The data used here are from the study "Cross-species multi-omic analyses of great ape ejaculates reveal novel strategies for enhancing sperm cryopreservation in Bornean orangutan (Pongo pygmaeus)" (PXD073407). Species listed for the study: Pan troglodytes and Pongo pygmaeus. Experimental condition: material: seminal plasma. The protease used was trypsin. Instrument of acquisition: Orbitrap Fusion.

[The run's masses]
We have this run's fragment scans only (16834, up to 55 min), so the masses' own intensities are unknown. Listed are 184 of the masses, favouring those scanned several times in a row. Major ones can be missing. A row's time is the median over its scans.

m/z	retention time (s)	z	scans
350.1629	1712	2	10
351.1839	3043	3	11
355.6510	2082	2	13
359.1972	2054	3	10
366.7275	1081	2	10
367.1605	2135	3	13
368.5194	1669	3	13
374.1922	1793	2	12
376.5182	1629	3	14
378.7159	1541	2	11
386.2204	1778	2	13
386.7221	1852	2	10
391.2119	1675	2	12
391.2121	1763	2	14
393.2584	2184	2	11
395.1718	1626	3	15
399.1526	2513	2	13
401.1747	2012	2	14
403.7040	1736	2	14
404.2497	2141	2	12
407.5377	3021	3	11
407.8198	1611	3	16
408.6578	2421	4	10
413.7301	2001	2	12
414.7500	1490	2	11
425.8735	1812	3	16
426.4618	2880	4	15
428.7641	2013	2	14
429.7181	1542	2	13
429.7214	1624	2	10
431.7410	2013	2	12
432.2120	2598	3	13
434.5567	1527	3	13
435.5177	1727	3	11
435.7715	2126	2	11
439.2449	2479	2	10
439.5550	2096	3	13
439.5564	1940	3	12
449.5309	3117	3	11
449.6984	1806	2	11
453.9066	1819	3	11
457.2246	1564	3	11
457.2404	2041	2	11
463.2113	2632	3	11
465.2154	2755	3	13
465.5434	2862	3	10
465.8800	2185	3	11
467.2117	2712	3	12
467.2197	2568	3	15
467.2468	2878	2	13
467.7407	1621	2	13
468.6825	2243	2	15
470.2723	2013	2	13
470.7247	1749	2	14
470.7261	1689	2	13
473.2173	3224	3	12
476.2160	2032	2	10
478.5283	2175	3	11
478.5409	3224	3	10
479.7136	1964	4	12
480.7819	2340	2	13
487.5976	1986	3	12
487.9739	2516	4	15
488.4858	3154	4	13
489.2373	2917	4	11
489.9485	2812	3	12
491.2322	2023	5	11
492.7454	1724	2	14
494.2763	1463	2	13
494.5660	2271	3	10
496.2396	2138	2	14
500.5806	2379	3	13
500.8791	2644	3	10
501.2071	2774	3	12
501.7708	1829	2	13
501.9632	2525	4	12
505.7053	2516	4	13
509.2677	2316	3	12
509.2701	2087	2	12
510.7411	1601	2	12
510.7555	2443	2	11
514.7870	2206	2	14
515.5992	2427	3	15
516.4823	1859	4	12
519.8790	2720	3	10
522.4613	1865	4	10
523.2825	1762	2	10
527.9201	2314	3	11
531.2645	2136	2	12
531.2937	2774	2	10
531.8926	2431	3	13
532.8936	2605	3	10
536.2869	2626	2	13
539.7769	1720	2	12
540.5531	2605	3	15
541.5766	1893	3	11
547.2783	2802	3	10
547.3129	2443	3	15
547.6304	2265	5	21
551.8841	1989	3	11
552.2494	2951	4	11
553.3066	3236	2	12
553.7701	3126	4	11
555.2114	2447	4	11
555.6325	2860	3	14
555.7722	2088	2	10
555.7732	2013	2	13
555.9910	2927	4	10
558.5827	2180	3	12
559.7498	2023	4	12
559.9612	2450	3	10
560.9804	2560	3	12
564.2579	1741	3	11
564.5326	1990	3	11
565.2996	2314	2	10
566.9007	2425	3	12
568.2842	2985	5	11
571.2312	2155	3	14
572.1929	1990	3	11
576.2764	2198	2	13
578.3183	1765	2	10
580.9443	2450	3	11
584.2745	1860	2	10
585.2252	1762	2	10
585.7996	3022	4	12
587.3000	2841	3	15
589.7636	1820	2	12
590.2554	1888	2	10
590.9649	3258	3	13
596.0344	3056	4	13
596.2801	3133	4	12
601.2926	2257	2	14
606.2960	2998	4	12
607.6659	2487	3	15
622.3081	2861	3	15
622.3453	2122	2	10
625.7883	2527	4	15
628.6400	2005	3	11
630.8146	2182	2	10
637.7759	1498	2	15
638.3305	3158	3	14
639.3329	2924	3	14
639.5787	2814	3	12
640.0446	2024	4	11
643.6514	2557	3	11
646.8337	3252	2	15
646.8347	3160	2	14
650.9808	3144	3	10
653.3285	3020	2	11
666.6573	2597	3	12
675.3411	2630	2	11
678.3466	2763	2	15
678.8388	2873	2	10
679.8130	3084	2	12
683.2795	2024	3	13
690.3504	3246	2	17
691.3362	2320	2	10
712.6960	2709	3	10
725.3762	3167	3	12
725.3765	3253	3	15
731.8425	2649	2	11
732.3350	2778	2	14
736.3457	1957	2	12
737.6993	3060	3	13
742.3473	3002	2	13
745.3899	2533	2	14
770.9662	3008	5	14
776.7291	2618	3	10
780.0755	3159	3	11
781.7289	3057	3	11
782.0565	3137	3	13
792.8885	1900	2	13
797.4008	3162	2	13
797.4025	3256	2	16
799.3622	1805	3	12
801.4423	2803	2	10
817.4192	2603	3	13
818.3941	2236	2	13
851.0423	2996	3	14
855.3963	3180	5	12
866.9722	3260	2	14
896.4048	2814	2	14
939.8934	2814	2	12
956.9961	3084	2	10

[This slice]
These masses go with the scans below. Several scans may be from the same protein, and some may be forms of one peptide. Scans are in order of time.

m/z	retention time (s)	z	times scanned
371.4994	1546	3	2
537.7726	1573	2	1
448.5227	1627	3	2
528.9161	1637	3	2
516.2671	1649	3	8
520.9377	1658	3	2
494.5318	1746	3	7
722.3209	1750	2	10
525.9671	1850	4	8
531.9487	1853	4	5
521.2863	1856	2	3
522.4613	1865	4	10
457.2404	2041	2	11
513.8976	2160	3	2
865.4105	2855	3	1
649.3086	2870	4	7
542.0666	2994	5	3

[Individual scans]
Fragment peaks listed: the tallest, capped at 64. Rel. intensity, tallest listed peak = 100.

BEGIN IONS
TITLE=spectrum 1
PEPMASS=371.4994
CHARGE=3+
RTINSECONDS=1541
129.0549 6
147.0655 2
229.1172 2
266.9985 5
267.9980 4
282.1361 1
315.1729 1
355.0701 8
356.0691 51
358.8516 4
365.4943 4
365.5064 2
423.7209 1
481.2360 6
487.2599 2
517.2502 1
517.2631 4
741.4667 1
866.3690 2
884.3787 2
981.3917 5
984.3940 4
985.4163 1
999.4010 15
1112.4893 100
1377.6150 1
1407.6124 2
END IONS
Candidates, best first:
1. LDELRDEGK + a calcium ion in place of two protons (+37.947 Da) (site open), probability 0.40
2. something unlisted, probability 0.60
Protein: Albumin (ALB, H2RBT1), if the peptide is right
Peak assignments:
b(2) 229.12
parent-18(3+) 365.49
y(7)-18 866.37
y(7) 884.38
y(8)-18 981.39
y(8) 999.40
parent 1112.49

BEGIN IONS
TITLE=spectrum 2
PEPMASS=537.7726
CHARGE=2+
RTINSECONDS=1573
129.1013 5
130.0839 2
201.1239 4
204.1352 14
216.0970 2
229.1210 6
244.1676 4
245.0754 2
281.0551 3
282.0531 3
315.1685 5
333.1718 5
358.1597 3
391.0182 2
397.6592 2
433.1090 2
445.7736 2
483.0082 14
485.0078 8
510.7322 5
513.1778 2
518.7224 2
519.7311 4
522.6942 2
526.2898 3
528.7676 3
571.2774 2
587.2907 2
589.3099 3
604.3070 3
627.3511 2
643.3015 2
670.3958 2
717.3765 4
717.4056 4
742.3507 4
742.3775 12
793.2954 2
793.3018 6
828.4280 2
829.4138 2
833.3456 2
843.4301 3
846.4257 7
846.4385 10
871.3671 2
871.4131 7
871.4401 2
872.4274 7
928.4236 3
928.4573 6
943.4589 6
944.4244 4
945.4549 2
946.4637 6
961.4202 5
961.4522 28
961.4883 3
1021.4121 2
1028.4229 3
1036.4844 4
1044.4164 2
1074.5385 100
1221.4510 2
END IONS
Candidates, best first:
1. LDELRDEGK, probability 0.99
Protein: Albumin (ALB, H2RBT1)
Peak assignments:
y(1)-18 129.10
y(1)-17 130.08
a(2) 201.12
y(2) 204.14
b(2) 229.12
y(3)-18 315.17
y(3) 333.17
b(3) 358.16
parent-18(2+) 528.77
y(5) 604.31
b(5) 627.35
y(6) 717.38
b(6) 742.38
y(7)-18 828.43
y(7)-17 829.41
y(7) 846.43
b(7) 871.41
b(8) 928.42
y(8)-18 943.46
y(8)-17 944.42
y(8) 961.45
parent 1074.54

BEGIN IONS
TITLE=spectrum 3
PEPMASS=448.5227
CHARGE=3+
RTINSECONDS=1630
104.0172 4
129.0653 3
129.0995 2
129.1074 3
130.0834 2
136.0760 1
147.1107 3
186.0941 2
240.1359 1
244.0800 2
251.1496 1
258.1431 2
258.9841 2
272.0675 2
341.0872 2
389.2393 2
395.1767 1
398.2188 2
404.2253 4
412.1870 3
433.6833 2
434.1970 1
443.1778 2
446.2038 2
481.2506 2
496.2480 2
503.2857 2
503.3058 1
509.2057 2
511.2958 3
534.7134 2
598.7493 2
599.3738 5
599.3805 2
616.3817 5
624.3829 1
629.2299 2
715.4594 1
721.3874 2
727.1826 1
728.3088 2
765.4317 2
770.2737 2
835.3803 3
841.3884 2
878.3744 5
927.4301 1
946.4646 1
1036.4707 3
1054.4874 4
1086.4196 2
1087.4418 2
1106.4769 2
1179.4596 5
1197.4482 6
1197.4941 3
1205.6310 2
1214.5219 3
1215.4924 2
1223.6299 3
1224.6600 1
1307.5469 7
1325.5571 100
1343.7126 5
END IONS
Candidates, best first:
1. EC(+57.02)C(+57.02)EKPLLEK, carrying a calcium ion in place of two protons (+37.947 Da) at an undetermined site, probability 0.90
Protein: Albumin (ALB, H2RBT1)
Peak assignments:
y(1) 147.11
y(2)-18 258.14
b(2)-18 272.07
y(3) 389.24
b(8)(2+) 534.71
y(9)-18(2+) 598.75
y(5) 599.37
b(5)-18 727.18
y(8)-18 1036.47
y(8) 1054.49
b(9)-18 1179.46
b(9) 1197.45
y(9)-17 1197.49
y(9) 1214.52

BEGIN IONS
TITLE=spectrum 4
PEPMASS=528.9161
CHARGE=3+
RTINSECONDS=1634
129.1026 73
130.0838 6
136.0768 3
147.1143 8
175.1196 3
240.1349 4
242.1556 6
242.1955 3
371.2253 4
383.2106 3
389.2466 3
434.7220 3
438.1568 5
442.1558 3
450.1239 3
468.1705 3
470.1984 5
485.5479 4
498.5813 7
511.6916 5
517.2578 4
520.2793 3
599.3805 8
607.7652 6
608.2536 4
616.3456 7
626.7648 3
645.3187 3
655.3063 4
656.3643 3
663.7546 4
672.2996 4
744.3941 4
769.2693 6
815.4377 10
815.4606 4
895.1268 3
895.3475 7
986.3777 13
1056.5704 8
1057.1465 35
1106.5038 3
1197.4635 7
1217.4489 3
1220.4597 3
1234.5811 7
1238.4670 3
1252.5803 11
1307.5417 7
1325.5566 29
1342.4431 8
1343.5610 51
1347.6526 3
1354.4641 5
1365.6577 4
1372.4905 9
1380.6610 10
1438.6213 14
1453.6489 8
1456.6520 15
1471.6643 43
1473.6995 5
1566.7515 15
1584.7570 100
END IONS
Relative to scan 3, this peptide measures about 241.18 Da heavier. The peaks in common include scan 3's y(1), y(3) and y(5). Shifted by that mass, divided by the ion's charge: scan 3's b(8)(2+) to 655.31 (b(10)(2+) here), b(9) to 1438.62 (b(11) here).
Candidates, best first:
1. LKEC(+57.02)C(+57.02)EKPLLEK, carrying a potassium ion in place of a proton (+37.956 Da) at an undetermined site, probability 0.90
Protein: Albumin (ALB, H2RBT1)
Peak assignments:
y(1)-18 129.10
y(1)-17 130.08
y(1) 147.11
b(3) 371.23
y(3) 389.25
y(5) 599.38
y(9)(2+) 607.77
b(10)(2+) 655.31
y(10)(2+) 672.30
b(7) 986.38
y(10)-18 1325.56
y(10) 1343.56
b(11) 1438.62
y(11)-18 1453.65
y(11) 1471.66
parent 1584.76

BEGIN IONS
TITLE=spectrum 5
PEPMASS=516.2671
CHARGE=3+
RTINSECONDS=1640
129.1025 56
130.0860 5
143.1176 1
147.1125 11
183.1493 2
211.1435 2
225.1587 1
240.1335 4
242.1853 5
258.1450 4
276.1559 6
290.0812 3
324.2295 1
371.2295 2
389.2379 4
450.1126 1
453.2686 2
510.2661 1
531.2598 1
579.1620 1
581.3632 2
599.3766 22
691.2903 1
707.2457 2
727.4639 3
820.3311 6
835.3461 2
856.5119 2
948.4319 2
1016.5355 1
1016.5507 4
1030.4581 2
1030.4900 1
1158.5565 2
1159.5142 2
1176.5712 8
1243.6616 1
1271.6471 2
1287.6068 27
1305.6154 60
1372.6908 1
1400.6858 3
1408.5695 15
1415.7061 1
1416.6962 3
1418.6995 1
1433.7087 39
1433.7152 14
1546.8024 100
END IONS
Relative to scan 4, this peptide measures about 37.95 Da lighter. The peaks in common include scan 4's b(3), y(1), y(3) and y(5). Shifted by that mass: that scan's b(7) to 948.43, b(11) to 1400.69, y(10) to 1305.62, y(11) to 1433.72.
Candidates, best first:
1. LKEC(+57.02)C(+57.02)EKPLLEK, probability 0.99
Protein: Albumin (ALB, H2RBT1)
Peak assignments:
y(1)-18 129.10
y(1)-17 130.09
y(1) 147.11
int PL-28 183.15
int PL 211.14
b(2)-17 225.16
b(2) 242.19
y(2)-18 258.15
y(2) 276.16
int EC(+57.02) 290.08
int PLL 324.23
b(3) 371.23
y(3) 389.24
int EC(+57.02)C(+57.02) 450.11
int PLLE 453.27
parent-18(3+) 510.27
b(4) 531.26
y(5)-18 581.36
y(5) 599.38
b(5) 691.29
y(6) 727.46
b(6) 820.33
y(7) 856.51
b(7) 948.43
y(8) 1016.55
b(9) 1158.56
y(9) 1176.57
b(10) 1271.65
y(10)-18 1287.61
y(10) 1305.62
a(11) 1372.69
b(11) 1400.69
y(11)-18 1415.71
y(11)-17 1416.70
y(11) 1433.72
parent 1546.80

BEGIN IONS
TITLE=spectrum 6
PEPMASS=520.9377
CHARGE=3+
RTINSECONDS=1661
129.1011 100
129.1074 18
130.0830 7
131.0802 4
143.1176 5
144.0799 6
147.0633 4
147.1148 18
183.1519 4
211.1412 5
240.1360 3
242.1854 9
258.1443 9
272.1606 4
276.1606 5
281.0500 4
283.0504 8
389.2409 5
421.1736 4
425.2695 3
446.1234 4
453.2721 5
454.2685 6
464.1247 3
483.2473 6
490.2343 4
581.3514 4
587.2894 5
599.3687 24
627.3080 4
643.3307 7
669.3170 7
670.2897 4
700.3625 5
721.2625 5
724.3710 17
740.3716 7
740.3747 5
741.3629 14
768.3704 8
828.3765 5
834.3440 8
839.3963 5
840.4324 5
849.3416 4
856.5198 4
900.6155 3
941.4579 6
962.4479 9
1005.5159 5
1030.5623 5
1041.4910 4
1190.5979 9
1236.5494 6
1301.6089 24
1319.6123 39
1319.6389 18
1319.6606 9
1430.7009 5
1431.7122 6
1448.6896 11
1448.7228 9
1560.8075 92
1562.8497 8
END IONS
Against scan 5, this peptide measures about 14.01 Da heavier. The peaks in common include that scan's b(2), y(1), y(2), y(3), y(5) and y(7). Shifted by that mass: scan 5's b(6) to 834.34, b(7) to 962.45, y(8) to 1030.56, y(9) to 1190.60, y(10) to 1319.64.
Candidates, best first:
1. LKEC(+57.02)C(+71.04)EKPLLEK, probability 0.90
Protein: Albumin (ALB, H2RBT1)
Peak assignments:
y(1)-18 129.10
y(1) 147.11
b(2) 242.19
y(2)-18 258.14
y(2) 276.16
y(3) 389.24
int PLLE 453.27
y(11)(3+) 483.25
y(9)-17(2+) 587.29
y(5) 599.37
b(10)(2+) 643.33
y(11)(2+) 724.37
b(6) 834.34
y(7) 856.52
b(7) 962.45
y(8) 1030.56
b(8)-18 1041.49
y(9) 1190.60
y(10)-18 1301.61
y(10) 1319.64
y(11)-17 1430.70
y(11)-17 M+1 1431.71

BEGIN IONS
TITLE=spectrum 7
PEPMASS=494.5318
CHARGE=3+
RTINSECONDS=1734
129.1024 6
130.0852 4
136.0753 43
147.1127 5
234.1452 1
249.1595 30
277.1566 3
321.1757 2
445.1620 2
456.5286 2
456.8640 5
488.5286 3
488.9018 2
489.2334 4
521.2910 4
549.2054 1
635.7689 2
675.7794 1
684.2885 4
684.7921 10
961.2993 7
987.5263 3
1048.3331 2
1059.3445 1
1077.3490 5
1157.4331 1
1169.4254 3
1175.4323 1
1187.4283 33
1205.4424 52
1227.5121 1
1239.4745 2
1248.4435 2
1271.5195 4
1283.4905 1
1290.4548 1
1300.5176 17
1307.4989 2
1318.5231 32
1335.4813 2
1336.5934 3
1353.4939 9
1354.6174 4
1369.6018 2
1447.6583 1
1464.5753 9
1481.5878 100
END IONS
Candidates, best first:
1. YIC(+57.02)ENQDSISSK with a calcium ion in place of two protons (+37.947 Da) (unlocalised), probability 0.90
Protein: Albumin (ALB, H2RBT1)
Peak assignments:
y(1)-18 129.10
y(1)-17 130.09
imm(Y) 136.08
y(1) 147.11
y(2) 234.15
a(2) 249.16
b(2) 277.16
y(3) 321.18
parent-18(3+) 488.53
y(5) 521.29
b(7) 961.30
b(8) 1048.33
y(10)-18 1187.43
y(10) 1205.44
b(10) 1248.44
y(11)-18 1300.52
y(11) 1318.52
b(11) 1335.48
parent 1481.59

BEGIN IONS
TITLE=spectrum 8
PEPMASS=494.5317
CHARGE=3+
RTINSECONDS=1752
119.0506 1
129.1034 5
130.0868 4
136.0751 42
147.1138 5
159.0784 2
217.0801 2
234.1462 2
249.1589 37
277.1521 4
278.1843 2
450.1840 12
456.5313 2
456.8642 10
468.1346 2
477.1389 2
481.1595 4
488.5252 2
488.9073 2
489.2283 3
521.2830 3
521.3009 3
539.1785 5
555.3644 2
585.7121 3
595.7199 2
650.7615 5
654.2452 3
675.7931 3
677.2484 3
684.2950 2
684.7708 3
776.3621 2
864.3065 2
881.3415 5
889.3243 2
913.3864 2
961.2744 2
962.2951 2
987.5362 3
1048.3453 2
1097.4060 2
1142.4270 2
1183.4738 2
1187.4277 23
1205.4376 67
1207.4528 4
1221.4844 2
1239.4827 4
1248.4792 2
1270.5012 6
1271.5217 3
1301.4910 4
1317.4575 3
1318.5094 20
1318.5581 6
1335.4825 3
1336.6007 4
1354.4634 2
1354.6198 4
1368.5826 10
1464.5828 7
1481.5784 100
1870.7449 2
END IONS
The same precursor as scan 7 and at about the same time. A modification may sit on another residue here, which would move the fragments between the two sites. Recurring here: that scan's b(2), b(8), b(11), y(1), y(2), y(5), y(10) and y(11).
Candidates, best first:
1. YIC(+57.02)ENQDSISSK plus a calcium ion in place of two protons (+37.947 Da), site not determined, probability 0.90
Protein: Albumin (ALB, H2RBT1)
Peak assignments:
y(1)-18 129.10
y(1)-17 130.09
imm(Y) 136.08
y(1) 147.11
y(2) 234.15
a(2) 249.16
b(2) 277.15
parent-18(3+) 488.53
y(5) 521.30
y(11)-18(2+) 650.76
b(8) 1048.35
y(10)-18 1187.43
y(10) 1205.44
y(11)-17 1301.49
b(11)-18 1317.46
y(11) 1318.51
b(11) 1335.48

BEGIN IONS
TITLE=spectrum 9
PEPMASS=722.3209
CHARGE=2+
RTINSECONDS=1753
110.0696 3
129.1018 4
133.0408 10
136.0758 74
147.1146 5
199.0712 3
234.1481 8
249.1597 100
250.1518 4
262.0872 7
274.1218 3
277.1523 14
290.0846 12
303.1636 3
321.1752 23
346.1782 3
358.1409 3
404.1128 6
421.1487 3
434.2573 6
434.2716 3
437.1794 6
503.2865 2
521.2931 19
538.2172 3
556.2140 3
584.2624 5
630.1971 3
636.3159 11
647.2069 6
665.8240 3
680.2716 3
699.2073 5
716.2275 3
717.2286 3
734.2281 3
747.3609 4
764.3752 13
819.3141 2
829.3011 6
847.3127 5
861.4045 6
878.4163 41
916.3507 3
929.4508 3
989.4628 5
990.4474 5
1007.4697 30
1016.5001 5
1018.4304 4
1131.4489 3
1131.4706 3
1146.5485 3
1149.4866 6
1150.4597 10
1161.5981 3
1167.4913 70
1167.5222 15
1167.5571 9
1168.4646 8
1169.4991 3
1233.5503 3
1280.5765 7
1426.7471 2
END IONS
Compared with scan 8, this peptide measures about 37.95 Da lighter. Recurring here: that scan's b(2), y(1), y(2) and y(5). Shifted by that mass: scan 8's y(10) to 1167.49, y(11) to 1280.58.
Candidates, best first:
1. YIC(+57.02)ENQDSISSK, probability 0.99
Protein: Albumin (ALB, H2RBT1)
Peak assignments:
y(1)-18 129.10
imm(Y) 136.08
y(1) 147.11
y(2) 234.15
a(2) 249.16
int IC(+57.02) 274.12
b(2) 277.15
y(3)-18 303.16
y(3) 321.18
y(4) 434.26
b(3) 437.18
y(5)-18 503.29
y(5) 521.29
y(10)(2+) 584.26
y(6) 636.32
b(5) 680.27
y(7)-17 747.36
y(7) 764.38
y(8)-17 861.40
y(8) 878.42
y(9)-18 989.46
y(9)-17 990.45
y(9) 1007.47
y(10)-18 1149.49
y(10)-17 1150.46
y(10) 1167.49
y(11) 1280.58

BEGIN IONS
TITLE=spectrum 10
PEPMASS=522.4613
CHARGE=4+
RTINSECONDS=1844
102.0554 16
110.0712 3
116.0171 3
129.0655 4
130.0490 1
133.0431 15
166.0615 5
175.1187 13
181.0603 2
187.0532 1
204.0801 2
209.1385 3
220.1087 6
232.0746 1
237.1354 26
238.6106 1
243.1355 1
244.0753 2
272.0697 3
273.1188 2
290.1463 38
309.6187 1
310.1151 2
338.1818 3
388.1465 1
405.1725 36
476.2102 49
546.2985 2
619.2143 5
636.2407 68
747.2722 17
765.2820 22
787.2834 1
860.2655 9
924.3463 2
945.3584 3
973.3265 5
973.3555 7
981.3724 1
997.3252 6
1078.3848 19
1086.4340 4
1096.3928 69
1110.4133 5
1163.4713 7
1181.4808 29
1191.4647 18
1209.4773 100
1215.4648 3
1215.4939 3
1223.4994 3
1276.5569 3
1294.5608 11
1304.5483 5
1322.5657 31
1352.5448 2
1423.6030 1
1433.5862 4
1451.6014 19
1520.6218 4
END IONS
Candidates, best first:
1. VHTEC(+57.02)C(+57.02)HGDLLEC(+57.02)ADDR, probability 0.99
Protein: Albumin (ALB, H2RBT1)
Peak assignments:
imm(E) 102.06
imm(H) 110.07
imm(C(cam)) 133.04
y(1) 175.12
int C(+57.02)A-28 204.08
a(2) 209.14
int C(+57.02)A 232.07
b(2) 237.14
y(4)(2+) 238.61
int LE 243.14
y(2)-17 273.12
y(2) 290.15
y(5)-18(2+) 309.62
int HGD 310.12
b(3) 338.18
y(3)-17 388.15
y(3) 405.17
y(4) 476.21
y(5)-17 619.21
y(5) 636.24
y(6)-18 747.27
y(6) 765.28
b(6) 787.28
b(7) 924.35
b(8) 981.37
b(9)-18 1078.38
b(9) 1096.39
a(10) 1181.48
b(10)-18 1191.46
b(10) 1209.48
a(11) 1294.56
b(11)-18 1304.55
b(11) 1322.57
a(12) 1423.60
b(12)-18 1433.59
b(12) 1451.60

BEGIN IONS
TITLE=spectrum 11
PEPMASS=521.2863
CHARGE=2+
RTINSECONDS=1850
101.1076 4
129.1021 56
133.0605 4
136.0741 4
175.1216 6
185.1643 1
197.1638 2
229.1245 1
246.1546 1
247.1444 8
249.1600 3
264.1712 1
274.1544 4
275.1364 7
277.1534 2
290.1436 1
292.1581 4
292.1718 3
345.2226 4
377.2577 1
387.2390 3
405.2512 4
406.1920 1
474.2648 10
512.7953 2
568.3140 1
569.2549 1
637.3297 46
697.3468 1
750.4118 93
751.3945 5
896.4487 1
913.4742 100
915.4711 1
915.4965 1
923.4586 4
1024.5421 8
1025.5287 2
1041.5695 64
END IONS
Candidates, best first:
1. KYLYEVAR, probability 0.99
Protein: Albumin (ALB, H2RBT1)
Peak assignments:
a(1) 101.11
imm(Y) 136.07
y(1) 175.12
y(4)-17(2+) 229.12
y(2) 246.15
int YL-28 249.16
a(2) 264.17
b(2)-18 274.15
b(2)-17 275.14
int YL 277.15
y(3) 345.22
a(3) 377.26
b(3)-18 387.24
b(3) 405.25
y(4) 474.26
b(4) 568.31
int YLYE 569.25
y(5) 637.33
b(5) 697.35
y(6) 750.41
y(7)-17 896.45
y(7) 913.47
parent 1041.57

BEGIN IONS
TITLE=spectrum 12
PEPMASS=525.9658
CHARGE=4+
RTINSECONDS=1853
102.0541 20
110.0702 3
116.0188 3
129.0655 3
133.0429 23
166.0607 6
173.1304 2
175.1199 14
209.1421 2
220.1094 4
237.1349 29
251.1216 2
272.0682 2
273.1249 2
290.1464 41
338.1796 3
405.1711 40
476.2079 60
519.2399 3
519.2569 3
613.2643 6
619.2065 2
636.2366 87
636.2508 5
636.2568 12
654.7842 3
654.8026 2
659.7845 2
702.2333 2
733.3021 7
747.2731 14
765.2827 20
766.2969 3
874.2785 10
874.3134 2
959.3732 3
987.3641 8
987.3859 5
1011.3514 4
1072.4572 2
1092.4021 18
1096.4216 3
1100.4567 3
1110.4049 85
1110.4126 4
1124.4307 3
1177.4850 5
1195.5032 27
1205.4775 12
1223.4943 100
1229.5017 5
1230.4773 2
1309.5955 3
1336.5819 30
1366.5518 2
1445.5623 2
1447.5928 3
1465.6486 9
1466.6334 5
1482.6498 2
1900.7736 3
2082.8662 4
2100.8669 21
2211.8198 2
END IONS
Compared with scan 10, this peptide measures about 14.02 Da heavier. The peaks in common include that scan's b(2), b(3), y(1), y(2), y(3), y(4), y(5) and y(6). Moved by the same mass: scan 10's b(9) to 1110.41, b(10) to 1223.49, b(11) to 1336.58, b(12) to 1465.65.
Candidates, best first:
1. VHTEC(+71.04)C(+57.02)HGDLLEC(+57.02)ADDR, probability 0.70
2. something unlisted, probability 0.30
Protein: Albumin (ALB, H2RBT1), if the peptide is right
Peak assignments:
imm(E) 102.05
imm(H) 110.07
imm(C(cam)) 133.04
y(1) 175.12
a(2) 209.14
b(2) 237.13
y(2) 290.15
b(3) 338.18
y(3) 405.17
y(4) 476.21
y(5)-17 619.21
y(5) 636.24
b(11)-18(2+) 659.78
b(12)(2+) 733.30
y(6)-18 747.27
y(6) 765.28
b(9)-18 1092.40
b(9) 1110.41
a(10) 1195.50
b(10)-18 1205.48
b(10) 1223.49
b(11) 1336.58
b(12)-18 1447.59
b(12) 1465.65
parent 2100.87

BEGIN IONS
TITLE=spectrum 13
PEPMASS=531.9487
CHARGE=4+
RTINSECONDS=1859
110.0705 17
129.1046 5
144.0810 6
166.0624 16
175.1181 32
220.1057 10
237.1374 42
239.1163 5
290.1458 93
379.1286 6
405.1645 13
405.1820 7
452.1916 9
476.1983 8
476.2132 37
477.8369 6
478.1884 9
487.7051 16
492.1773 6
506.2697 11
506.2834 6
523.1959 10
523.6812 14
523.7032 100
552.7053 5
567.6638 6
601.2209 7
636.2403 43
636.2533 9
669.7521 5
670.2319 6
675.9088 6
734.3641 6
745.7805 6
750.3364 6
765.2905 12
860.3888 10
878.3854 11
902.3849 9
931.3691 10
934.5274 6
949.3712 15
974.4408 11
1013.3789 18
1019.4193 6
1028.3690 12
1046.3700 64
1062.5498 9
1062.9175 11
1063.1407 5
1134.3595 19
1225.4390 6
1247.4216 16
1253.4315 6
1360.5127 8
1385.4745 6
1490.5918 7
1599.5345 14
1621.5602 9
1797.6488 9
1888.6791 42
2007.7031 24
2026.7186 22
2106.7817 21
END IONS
Against scan 10, the neutral mass is about 37.95 Da heavier. Recurring here: that scan's b(2), y(1), y(2), y(4), y(5) and y(6). Shifted by that mass: that scan's b(9) to 1134.36, b(10) to 1247.42, b(11) to 1360.51.
Candidates, best first:
1. VHTEC(+57.02)C(+57.02)HGDLLEC(+57.02)ADDR and a calcium ion in place of two protons (+37.947 Da), position not fixed by the fragments, probability 0.90
Protein: Albumin (ALB, H2RBT1)
Peak assignments:
imm(H) 110.07
y(1) 175.12
b(2) 237.14
y(2) 290.15
y(4) 476.21
b(9)(2+) 567.66
y(10)(2+) 601.22
y(5) 636.24
y(11)(2+) 669.75
y(16)(3+) 675.91
y(6) 765.29
y(8)-17 974.44
y(16)(2+) 1013.38
b(9) 1134.36
b(10) 1247.42
b(11) 1360.51
y(15) 1888.68
y(16)-18 2007.70

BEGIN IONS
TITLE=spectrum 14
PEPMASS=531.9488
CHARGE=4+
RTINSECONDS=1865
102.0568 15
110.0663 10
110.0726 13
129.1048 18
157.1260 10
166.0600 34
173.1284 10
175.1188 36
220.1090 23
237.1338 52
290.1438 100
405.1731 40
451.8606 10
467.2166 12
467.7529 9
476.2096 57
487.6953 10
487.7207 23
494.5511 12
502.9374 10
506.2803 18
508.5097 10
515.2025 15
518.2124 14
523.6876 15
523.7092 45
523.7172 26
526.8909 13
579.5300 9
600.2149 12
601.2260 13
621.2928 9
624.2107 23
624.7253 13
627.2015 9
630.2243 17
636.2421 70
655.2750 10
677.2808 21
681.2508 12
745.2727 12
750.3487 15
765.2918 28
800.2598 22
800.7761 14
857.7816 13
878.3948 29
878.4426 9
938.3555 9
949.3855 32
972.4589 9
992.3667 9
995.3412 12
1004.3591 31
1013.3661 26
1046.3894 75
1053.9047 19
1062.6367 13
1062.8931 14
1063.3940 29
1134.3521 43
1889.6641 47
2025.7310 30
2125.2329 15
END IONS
Compared with scan 10, this peptide measures about 37.95 Da heavier. Shared peaks include scan 10's b(2), y(1), y(2), y(3), y(4), y(5) and y(6). Shifted by that mass: that scan's b(9) to 1134.35.
Candidates, best first:
1. VHTEC(+57.02)C(+57.02)HGDLLEC(+57.02)ADDR plus a potassium ion in place of a proton (+37.956 Da), site not determined, probability 0.90
Protein: Albumin (ALB, H2RBT1)
Peak assignments:
b(2)-18(2+) 110.07
imm(H) 110.07
y(1) 175.12
b(2) 237.13
y(2) 290.14
y(3) 405.17
b(4) 467.22
y(4) 476.21
y(8)-17(2+) 487.72
y(10)(2+) 601.23
b(10)(2+) 624.21
y(15)(3+) 630.22
y(5) 636.24
b(12)(2+) 745.27
y(6) 765.29
y(16)-18(2+) 1004.36
y(16)(2+) 1013.37
parent(2+) 1062.89
parent(2+) M+1 1063.39
b(9) 1134.35
y(16) 2025.73

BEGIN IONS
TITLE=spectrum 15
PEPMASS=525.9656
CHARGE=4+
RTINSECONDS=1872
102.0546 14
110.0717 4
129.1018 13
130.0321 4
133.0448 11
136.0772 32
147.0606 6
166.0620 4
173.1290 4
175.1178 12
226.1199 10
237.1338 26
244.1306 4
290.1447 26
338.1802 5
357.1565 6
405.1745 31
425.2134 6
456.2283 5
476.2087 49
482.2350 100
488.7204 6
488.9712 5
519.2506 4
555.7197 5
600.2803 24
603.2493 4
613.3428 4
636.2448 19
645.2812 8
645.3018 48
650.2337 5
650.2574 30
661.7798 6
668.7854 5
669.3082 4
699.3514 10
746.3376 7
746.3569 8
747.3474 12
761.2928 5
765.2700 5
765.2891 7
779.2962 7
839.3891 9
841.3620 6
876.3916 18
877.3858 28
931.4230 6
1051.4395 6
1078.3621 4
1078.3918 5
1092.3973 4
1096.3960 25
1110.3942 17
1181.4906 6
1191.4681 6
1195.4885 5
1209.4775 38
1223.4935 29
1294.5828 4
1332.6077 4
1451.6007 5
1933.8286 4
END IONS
Compared with scan 10, the neutral mass is about 14.02 Da heavier. Shared peaks include scan 10's b(3), b(9), b(10), b(12), y(1), y(2), y(3) and y(4). Shifted by that mass: scan 10's y(5) to 650.26, y(6) to 779.30.
Candidates, best first:
1. VHTEC(+57.02)C(+57.02)HGDLLEC(+71.04)ADDR, probability 0.90
Protein: Albumin (ALB, H2RBT1)
Peak assignments:
imm(E) 102.05
imm(H) 110.07
y(1) 175.12
b(2) 237.13
y(2) 290.14
b(3) 338.18
y(3) 405.17
y(4) 476.21
y(5) 650.26
b(11)(2+) 661.78
y(6)-18 761.29
y(6) 779.30
b(9)-18 1078.39
b(9) 1096.40
b(10)-18 1191.47
b(10) 1209.48
b(12) 1451.60

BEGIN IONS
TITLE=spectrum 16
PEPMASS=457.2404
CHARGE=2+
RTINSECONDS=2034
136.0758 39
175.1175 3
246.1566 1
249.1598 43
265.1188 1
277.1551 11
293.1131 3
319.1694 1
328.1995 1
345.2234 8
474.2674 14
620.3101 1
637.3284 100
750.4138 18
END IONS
Compared with scan 11, the neutral mass is about 128.09 Da lighter. The peaks in common include scan 11's y(1), y(2), y(3), y(4), y(5) and y(6). Shifted by that mass: that scan's b(3) to 277.16 (b(2) here).
Candidates, best first:
1. YLYEVAR, probability 0.99
Protein: Albumin (ALB, H2RBT1)
Peak assignments:
imm(Y) 136.08
y(1) 175.12
y(2) 246.16
a(2) 249.16
int YE-28 265.12
b(2) 277.16
int YE 293.11
y(5)(2+) 319.17
y(3)-17 328.20
y(3) 345.22
y(4) 474.27
y(5)-17 620.31
y(5) 637.33
y(6) 750.41

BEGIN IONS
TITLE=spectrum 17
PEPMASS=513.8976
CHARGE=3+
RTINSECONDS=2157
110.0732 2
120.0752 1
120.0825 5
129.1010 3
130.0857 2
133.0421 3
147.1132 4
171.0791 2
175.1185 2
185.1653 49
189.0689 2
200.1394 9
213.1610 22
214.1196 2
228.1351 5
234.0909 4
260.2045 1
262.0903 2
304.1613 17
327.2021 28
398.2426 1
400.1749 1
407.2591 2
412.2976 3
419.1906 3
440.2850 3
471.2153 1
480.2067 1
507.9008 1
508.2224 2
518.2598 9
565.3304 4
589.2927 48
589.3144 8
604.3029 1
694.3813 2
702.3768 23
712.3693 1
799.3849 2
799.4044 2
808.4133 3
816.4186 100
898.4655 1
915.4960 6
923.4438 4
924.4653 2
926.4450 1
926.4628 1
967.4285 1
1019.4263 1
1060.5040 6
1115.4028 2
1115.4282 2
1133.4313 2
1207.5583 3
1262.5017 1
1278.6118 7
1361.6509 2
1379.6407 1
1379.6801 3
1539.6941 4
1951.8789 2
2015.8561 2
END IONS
Candidates, best first:
1. C(+57.02)TAFHDNEGTFLK, probability 0.90
Protein: Albumin (ALB, H2RBT1)
Peak assignments:
imm(H) 110.07
imm(F) 120.08
y(1)-18 129.10
y(1)-17 130.09
a(1) 133.04
y(1) 147.11
a(2) 234.09
b(2) 262.09
y(3) 407.26
parent-18(3+) 507.90
parent-17(3+) 508.22
y(5) 565.33
y(6) 694.38
y(7) 808.41
y(8) 923.44
y(9) 1060.50
b(10)-18 1115.43
b(10) 1133.43
y(10) 1207.56
b(11)-18 1262.50
y(11) 1278.61
y(12)-18 1361.65
y(12) 1379.64
parent 1539.69

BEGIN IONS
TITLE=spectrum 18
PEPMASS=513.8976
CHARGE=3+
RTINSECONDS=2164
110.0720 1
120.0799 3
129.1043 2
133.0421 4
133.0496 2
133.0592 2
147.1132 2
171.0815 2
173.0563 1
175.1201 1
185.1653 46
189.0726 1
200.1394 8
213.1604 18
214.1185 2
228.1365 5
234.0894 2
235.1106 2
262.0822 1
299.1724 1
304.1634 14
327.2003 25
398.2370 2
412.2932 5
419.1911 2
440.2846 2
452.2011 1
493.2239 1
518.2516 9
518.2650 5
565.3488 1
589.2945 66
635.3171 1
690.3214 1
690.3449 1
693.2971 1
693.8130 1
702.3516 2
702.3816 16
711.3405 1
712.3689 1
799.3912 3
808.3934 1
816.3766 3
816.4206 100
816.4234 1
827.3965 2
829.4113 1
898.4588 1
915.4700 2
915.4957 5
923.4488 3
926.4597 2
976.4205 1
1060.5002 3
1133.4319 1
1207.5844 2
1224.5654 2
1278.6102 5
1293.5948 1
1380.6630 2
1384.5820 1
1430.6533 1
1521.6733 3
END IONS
The same precursor as scan 17 and at about the same time. The peaks in common include that scan's b(2), b(10), y(1), y(8), y(9), y(10) and y(11).
Candidates, best first:
1. C(+57.02)TAFHDNEGTFLK, probability 0.80
2. something unlisted, probability 0.20
Protein: Albumin (ALB, H2RBT1), if the peptide is right
Peak assignments:
imm(H) 110.07
imm(F) 120.08
a(1) 133.04
y(1) 147.11
a(2) 234.09
b(2) 262.08
y(12)(2+) 690.32
y(8) 923.45
y(9) 1060.50
b(10) 1133.43
y(10) 1207.58
y(11) 1278.61

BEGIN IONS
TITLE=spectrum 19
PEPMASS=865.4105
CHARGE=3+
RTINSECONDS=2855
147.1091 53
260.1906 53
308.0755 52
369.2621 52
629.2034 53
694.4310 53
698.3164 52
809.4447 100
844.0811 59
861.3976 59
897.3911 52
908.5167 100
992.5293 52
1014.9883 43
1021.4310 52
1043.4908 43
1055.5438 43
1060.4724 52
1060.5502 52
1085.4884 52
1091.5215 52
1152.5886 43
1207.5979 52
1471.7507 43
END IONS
Candidates, best first:
1. LVRPEVDVM(+15.99)C(+57.02)TAFHDNEGTFLK, probability 0.90
Protein: Albumin (ALB, H2RBT1)
Peak assignments:
b(3) 369.26
b(6) 694.43
b(7) 809.44
parent-64(3+) 844.08
b(8) 908.52
y(9)-17 1043.49
b(9) 1055.54
b(19)-18(2+) 1085.49
y(10) 1207.60

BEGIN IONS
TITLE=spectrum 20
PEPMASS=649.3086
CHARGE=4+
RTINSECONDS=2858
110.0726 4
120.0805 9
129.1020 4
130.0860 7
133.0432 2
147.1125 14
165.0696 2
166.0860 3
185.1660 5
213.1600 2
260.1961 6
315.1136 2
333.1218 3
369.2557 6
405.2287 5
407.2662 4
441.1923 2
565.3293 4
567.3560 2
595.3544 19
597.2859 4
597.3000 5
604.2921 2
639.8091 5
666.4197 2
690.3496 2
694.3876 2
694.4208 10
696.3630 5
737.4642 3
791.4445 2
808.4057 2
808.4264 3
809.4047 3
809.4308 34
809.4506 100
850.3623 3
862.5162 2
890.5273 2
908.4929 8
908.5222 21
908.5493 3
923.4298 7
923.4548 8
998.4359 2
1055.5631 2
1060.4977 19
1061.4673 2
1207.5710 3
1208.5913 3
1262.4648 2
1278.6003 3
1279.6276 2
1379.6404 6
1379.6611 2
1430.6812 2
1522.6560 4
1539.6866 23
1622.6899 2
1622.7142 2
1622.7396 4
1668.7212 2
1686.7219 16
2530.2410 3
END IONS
Same neutral mass as scan 19, in a different charge state and at about the same time. Shared peaks include scan 19's b(3), b(6), b(7), b(8), b(9) and y(10).
Candidates, best first:
1. LVRPEVDVM(+15.99)C(+57.02)TAFHDNEGTFLK, probability 0.99
Protein: Albumin (ALB, H2RBT1)
Peak assignments:
imm(H) 110.07
imm(F) 120.08
y(1)-18 129.10
y(1)-17 130.09
imm(C(cam)) 133.04
y(1) 147.11
a(2) 185.17
b(2) 213.16
y(2) 260.20
int C(+57.02)TA-18 315.11
int C(+57.02)TA 333.12
b(3) 369.26
b(7)(2+) 405.23
y(3) 407.27
y(5) 565.33
a(5) 567.36
b(5) 595.35
y(10)(2+) 604.29
y(11)(2+) 639.81
y(6) 694.39
b(6) 694.42
b(7)-18 791.44
y(7) 808.43
b(7) 809.45
b(8) 908.52
y(8) 923.45
b(9) 1055.56
y(9) 1060.50
y(10) 1207.57
y(11) 1278.60
y(12) 1379.66
y(13)-17 1522.66
y(13) 1539.69
y(14)-64 1622.71
y(14)-18 1668.72
y(14) 1686.72

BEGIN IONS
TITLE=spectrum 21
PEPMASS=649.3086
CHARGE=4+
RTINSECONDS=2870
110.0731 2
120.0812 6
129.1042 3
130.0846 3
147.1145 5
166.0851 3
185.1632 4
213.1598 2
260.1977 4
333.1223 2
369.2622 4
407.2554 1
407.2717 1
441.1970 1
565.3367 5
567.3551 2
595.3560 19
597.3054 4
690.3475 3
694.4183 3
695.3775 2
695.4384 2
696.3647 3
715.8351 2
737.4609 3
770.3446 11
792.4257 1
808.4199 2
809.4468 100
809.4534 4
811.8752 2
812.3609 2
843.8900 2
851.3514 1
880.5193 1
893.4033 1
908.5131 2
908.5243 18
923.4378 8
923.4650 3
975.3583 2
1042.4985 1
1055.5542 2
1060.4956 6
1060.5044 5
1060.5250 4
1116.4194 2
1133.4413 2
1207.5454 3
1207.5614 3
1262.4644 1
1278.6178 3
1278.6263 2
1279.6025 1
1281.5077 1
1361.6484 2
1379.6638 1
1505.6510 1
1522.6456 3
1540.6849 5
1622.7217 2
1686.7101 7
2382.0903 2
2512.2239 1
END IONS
Same precursor as scan 20 and at about the same time. The peaks in common include that scan's y(5), y(7), y(8), y(9), y(10), y(11), y(12) and y(14).
Candidates, best first:
1. LVRPEVDVM(+15.99)C(+57.02)TAFHDNEGTFLK, probability 0.99
Protein: Albumin (ALB, H2RBT1)
Peak assignments:
imm(H) 110.07
imm(F) 120.08
y(1)-18 129.10
y(1)-17 130.08
y(1) 147.11
a(2) 185.16
b(2) 213.16
y(2) 260.20
int C(+57.02)TA 333.12
b(3) 369.26
y(3) 407.27
int PEVD 441.20
y(5) 565.34
b(5) 595.36
b(6) 694.42
y(13)(2+) 770.34
b(7)-17 792.43
y(7) 808.42
b(7) 809.45
y(15)(2+) 893.40
b(8) 908.52
y(8) 923.44
y(9)-18 1042.50
b(9) 1055.55
y(9) 1060.50
y(10) 1207.56
y(11) 1278.62
y(12)-18 1361.65
y(12) 1379.66
y(13)-17 1522.65
y(14)-64 1622.72
y(14) 1686.71
y(20) 2382.09

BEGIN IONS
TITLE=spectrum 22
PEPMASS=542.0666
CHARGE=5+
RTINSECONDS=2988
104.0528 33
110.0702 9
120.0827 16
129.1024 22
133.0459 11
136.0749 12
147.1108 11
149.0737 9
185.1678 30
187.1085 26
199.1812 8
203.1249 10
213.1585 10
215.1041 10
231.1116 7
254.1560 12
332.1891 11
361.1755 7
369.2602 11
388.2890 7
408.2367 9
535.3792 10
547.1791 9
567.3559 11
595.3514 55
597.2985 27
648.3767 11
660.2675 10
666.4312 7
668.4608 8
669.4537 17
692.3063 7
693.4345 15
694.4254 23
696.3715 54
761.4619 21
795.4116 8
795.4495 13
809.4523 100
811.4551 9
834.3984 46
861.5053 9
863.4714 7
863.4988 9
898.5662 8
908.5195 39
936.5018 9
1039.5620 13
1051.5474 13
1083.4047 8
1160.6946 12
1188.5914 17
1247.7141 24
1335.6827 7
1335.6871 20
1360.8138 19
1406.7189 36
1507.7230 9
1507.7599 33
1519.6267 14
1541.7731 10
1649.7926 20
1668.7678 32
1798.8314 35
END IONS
Relative to scan 19, the neutral mass is about 112.09 Da heavier. Shared peaks include scan 19's b(3), b(6), b(7) and b(8).
Candidates, best first:
1. LVRPEVDVMC(+57.02)TAFHDNEGTFLKK, probability 0.99
Protein: Albumin (ALB, H2RBT1)
Peak assignments:
imm(M) 104.05
imm(H) 110.07
imm(F) 120.08
y(1)-18 129.10
y(1) 147.11
a(2) 185.17
int VD-28 187.11
b(2) 213.16
int VD 215.10
b(3) 369.26
y(3) 388.29
b(5) 595.35
a(6) 666.43
y(6) 693.43
b(6) 694.43
b(7) 809.45
y(14)(2+) 834.40
b(8) 908.52
y(8) 936.50
b(9) 1039.56
y(9) 1051.55
y(10) 1188.59
y(11) 1335.68
y(12) 1406.72
y(13) 1507.76
y(14)-18 1649.79
y(15) 1798.83

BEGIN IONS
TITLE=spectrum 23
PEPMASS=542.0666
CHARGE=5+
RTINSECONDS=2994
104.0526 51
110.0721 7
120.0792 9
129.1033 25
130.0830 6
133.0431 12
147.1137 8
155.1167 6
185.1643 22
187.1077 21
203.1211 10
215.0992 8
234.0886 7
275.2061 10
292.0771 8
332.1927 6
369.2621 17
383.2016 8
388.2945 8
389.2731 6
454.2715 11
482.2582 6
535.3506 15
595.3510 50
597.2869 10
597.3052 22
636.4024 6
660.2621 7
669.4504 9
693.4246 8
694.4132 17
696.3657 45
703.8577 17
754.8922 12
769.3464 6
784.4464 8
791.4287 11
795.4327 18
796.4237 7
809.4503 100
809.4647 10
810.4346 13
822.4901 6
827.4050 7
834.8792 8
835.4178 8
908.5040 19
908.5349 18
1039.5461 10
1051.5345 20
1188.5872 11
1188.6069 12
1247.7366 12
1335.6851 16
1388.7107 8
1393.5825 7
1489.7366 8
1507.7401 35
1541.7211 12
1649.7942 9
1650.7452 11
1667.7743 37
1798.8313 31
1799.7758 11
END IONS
Same precursor as scan 22 and at about the same time. The peaks in common include that scan's y(1), y(3), y(6), y(9), y(10), y(11), y(13) and y(15).
Candidates, best first:
1. LVRPEVDVMC(+57.02)TAFHDNEGTFLKK, probability 0.99
Protein: Albumin (ALB, H2RBT1)
Peak assignments:
imm(M) 104.05
imm(H) 110.07
imm(F) 120.08
y(1)-17 130.08
imm(C(cam)) 133.04
y(1) 147.11
a(2) 185.16
int VD-28 187.11
int VD 215.10
y(2) 275.21
int MC(+57.02) 292.08
b(3) 369.26
int RPE 383.20
y(3) 388.29
y(4) 535.35
b(5) 595.35
y(5) 636.40
y(6) 693.42
b(6) 694.41
y(12)(2+) 703.86
b(7)-18 791.43
b(7) 809.45
b(8) 908.53
b(9) 1039.55
y(9) 1051.53
y(10) 1188.61
y(11) 1335.69
y(12)-18 1388.71
y(13)-18 1489.74
y(13) 1507.74
y(14)-18 1649.79
y(14)-17 1650.75
y(14) 1667.77
y(15) 1798.83

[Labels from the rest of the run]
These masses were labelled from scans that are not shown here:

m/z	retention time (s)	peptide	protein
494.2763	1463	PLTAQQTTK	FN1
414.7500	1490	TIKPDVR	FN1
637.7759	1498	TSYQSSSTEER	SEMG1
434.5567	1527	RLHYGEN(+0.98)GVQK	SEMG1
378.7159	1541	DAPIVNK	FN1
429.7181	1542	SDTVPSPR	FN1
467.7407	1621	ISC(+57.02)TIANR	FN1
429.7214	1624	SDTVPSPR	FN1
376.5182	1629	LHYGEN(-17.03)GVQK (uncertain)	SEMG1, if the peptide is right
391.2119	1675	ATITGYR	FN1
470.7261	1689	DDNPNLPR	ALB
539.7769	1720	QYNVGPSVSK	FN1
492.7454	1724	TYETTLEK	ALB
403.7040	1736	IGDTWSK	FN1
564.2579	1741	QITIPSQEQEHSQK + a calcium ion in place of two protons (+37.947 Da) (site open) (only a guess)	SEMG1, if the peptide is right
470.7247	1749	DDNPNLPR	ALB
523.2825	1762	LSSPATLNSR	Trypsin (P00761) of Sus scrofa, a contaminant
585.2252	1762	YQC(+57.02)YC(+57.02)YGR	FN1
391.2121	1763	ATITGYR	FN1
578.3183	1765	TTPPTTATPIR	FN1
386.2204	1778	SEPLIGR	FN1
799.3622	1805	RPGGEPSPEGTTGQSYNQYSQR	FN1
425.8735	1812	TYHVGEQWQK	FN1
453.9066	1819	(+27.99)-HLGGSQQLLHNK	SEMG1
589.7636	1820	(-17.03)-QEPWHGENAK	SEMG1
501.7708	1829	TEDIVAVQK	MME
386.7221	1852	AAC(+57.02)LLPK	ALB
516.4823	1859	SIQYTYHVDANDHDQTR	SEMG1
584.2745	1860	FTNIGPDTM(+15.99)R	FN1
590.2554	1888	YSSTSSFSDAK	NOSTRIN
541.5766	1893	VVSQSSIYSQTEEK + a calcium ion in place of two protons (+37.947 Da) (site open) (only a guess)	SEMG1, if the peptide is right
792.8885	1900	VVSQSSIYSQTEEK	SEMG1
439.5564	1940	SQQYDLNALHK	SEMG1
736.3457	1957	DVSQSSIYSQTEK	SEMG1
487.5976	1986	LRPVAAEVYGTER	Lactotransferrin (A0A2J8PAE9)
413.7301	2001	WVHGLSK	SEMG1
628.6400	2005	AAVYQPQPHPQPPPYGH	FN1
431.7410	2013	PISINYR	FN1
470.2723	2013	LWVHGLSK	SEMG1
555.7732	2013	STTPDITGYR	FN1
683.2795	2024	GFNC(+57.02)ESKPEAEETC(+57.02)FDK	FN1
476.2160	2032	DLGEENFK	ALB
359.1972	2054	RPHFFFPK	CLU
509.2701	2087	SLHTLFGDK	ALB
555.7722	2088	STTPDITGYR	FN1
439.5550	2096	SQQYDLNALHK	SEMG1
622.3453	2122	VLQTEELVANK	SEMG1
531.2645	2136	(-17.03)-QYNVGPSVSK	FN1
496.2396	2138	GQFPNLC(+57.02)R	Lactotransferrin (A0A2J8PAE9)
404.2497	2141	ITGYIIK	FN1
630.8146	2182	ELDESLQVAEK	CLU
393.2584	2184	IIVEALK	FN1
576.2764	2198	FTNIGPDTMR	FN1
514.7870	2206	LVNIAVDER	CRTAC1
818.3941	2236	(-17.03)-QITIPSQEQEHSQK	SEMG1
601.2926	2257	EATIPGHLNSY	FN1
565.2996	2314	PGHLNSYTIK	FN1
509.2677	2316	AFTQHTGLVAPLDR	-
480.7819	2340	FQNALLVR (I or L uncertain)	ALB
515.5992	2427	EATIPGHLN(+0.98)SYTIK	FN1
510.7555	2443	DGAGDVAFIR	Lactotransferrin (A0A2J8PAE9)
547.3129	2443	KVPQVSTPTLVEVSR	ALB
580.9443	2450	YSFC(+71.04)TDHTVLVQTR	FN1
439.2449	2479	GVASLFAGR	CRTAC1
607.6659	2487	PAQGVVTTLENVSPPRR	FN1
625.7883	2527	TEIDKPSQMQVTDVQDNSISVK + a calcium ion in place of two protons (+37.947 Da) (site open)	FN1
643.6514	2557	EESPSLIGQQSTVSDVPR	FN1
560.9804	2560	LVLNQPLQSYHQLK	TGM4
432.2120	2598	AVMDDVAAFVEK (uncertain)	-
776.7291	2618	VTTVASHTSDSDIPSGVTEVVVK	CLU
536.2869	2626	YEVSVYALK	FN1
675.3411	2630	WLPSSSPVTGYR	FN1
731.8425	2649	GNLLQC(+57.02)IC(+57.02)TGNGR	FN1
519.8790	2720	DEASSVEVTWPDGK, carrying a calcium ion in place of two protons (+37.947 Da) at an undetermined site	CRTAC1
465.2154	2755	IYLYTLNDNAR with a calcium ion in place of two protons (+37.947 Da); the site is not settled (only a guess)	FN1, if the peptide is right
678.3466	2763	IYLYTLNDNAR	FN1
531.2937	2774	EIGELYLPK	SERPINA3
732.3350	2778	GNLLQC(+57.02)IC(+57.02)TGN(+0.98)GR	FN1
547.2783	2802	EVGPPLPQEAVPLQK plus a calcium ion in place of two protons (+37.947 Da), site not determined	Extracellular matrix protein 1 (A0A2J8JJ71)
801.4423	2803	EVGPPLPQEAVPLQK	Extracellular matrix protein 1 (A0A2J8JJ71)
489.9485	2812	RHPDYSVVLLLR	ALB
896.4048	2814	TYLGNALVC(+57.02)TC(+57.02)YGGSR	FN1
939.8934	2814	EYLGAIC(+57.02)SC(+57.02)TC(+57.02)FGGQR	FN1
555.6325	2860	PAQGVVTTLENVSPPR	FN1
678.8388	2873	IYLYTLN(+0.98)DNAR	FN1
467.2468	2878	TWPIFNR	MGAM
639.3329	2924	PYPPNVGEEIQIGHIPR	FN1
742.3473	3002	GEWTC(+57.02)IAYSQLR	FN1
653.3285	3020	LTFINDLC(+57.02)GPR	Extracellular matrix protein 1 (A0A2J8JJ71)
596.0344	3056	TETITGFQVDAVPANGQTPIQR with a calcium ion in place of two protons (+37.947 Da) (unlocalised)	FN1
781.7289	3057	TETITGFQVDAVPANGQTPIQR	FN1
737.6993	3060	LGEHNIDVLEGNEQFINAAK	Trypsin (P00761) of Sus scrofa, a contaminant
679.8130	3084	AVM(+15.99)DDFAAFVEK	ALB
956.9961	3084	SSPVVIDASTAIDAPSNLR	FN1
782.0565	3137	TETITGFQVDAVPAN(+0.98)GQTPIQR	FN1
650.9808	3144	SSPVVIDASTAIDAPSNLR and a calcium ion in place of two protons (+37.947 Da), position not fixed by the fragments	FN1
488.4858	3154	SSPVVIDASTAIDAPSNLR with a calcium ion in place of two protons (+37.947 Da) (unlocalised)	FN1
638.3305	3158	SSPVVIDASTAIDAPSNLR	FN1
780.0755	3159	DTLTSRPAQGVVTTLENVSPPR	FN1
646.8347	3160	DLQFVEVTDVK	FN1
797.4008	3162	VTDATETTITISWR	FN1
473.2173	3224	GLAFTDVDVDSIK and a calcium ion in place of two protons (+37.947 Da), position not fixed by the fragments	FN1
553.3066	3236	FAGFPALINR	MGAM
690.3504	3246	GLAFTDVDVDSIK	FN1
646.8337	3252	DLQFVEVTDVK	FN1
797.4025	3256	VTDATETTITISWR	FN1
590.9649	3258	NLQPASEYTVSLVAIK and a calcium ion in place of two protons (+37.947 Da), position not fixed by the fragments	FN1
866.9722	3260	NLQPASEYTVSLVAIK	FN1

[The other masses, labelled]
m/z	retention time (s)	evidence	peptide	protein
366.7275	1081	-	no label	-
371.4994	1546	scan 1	LDELRDEGK and a calcium ion in place of two protons (+37.947 Da), position not fixed by the fragments (only a guess)	ALB, if the peptide is right
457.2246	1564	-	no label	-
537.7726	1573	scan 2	LDELRDEGK	ALB
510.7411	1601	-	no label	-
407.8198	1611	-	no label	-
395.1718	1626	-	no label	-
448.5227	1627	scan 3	EC(+57.02)C(+57.02)EKPLLEK plus a calcium ion in place of two protons (+37.947 Da), site not determined	ALB
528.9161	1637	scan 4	LKEC(+57.02)C(+57.02)EKPLLEK, carrying a potassium ion in place of a proton (+37.956 Da) at an undetermined site	ALB
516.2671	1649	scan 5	LKEC(+57.02)C(+57.02)EKPLLEK	ALB
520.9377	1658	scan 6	LKEC(+57.02)C(+71.04)EKPLLEK	ALB
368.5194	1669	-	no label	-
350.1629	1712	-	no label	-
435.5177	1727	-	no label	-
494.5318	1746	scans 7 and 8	YIC(+57.02)ENQDSISSK + a calcium ion in place of two protons (+37.947 Da) (site open)	ALB
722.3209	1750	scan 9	YIC(+57.02)ENQDSISSK	ALB
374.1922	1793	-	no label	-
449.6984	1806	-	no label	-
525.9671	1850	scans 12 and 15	VHTEC(+57.02)C(+57.02)HGDLLEC(+71.04)ADDR	ALB
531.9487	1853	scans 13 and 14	VHTEC(+57.02)C(+57.02)HGDLLEC(+57.02)ADDR with a calcium ion in place of two protons (+37.947 Da); the site is not settled	ALB
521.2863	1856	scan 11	KYLYEVAR	ALB
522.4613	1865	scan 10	VHTEC(+57.02)C(+57.02)HGDLLEC(+57.02)ADDR	ALB
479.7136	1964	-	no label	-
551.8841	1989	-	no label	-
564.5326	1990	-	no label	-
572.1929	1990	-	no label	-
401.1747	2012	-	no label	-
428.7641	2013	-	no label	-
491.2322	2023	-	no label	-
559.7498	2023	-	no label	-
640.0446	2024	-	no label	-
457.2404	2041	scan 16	YLYEVAR	ALB
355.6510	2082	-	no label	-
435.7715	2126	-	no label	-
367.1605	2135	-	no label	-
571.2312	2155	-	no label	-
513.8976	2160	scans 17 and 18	C(+57.02)TAFHDNEGTFLK	ALB
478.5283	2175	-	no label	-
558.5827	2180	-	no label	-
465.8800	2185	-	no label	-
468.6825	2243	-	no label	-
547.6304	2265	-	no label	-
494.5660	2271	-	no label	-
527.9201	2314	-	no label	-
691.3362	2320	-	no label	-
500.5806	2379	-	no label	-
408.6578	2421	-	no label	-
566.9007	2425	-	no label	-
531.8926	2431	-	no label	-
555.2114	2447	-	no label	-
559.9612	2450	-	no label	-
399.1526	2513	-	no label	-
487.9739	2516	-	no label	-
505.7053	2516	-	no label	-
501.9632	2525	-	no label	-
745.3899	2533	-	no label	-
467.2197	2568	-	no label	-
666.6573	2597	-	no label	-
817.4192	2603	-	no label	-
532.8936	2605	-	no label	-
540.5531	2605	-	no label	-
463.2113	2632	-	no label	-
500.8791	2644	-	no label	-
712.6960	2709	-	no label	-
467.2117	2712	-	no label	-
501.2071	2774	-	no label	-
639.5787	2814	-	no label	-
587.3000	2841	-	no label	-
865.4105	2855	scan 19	LVRPEVDVM(+15.99)C(+57.02)TAFHDNEGTFLK	ALB
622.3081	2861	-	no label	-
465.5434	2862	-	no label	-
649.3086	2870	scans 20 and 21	LVRPEVDVM(+15.99)C(+57.02)TAFHDNEGTFLK	ALB
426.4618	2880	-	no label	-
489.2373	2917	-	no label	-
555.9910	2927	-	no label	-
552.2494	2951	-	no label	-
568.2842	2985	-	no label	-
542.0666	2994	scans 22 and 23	LVRPEVDVMC(+57.02)TAFHDNEGTFLKK	ALB
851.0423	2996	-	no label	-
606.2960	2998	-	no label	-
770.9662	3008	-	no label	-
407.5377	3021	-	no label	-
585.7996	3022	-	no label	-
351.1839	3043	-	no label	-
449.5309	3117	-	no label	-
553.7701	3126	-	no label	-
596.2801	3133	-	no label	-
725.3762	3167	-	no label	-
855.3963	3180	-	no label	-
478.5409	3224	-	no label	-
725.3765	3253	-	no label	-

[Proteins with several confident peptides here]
- Scans 2, 3, 4, 5, 6, 7, 8, 9, 10, 11, 13, 14, 15, 16, 17, 19, 20, 21, 22 and 23: 10 peptides of Albumin (ALB, H2RBT1). These scans cover residues 139-168, 206-214, 265-281 and 287-310 of its 609 residues. Scans 1, 12 and 18 may belong here too.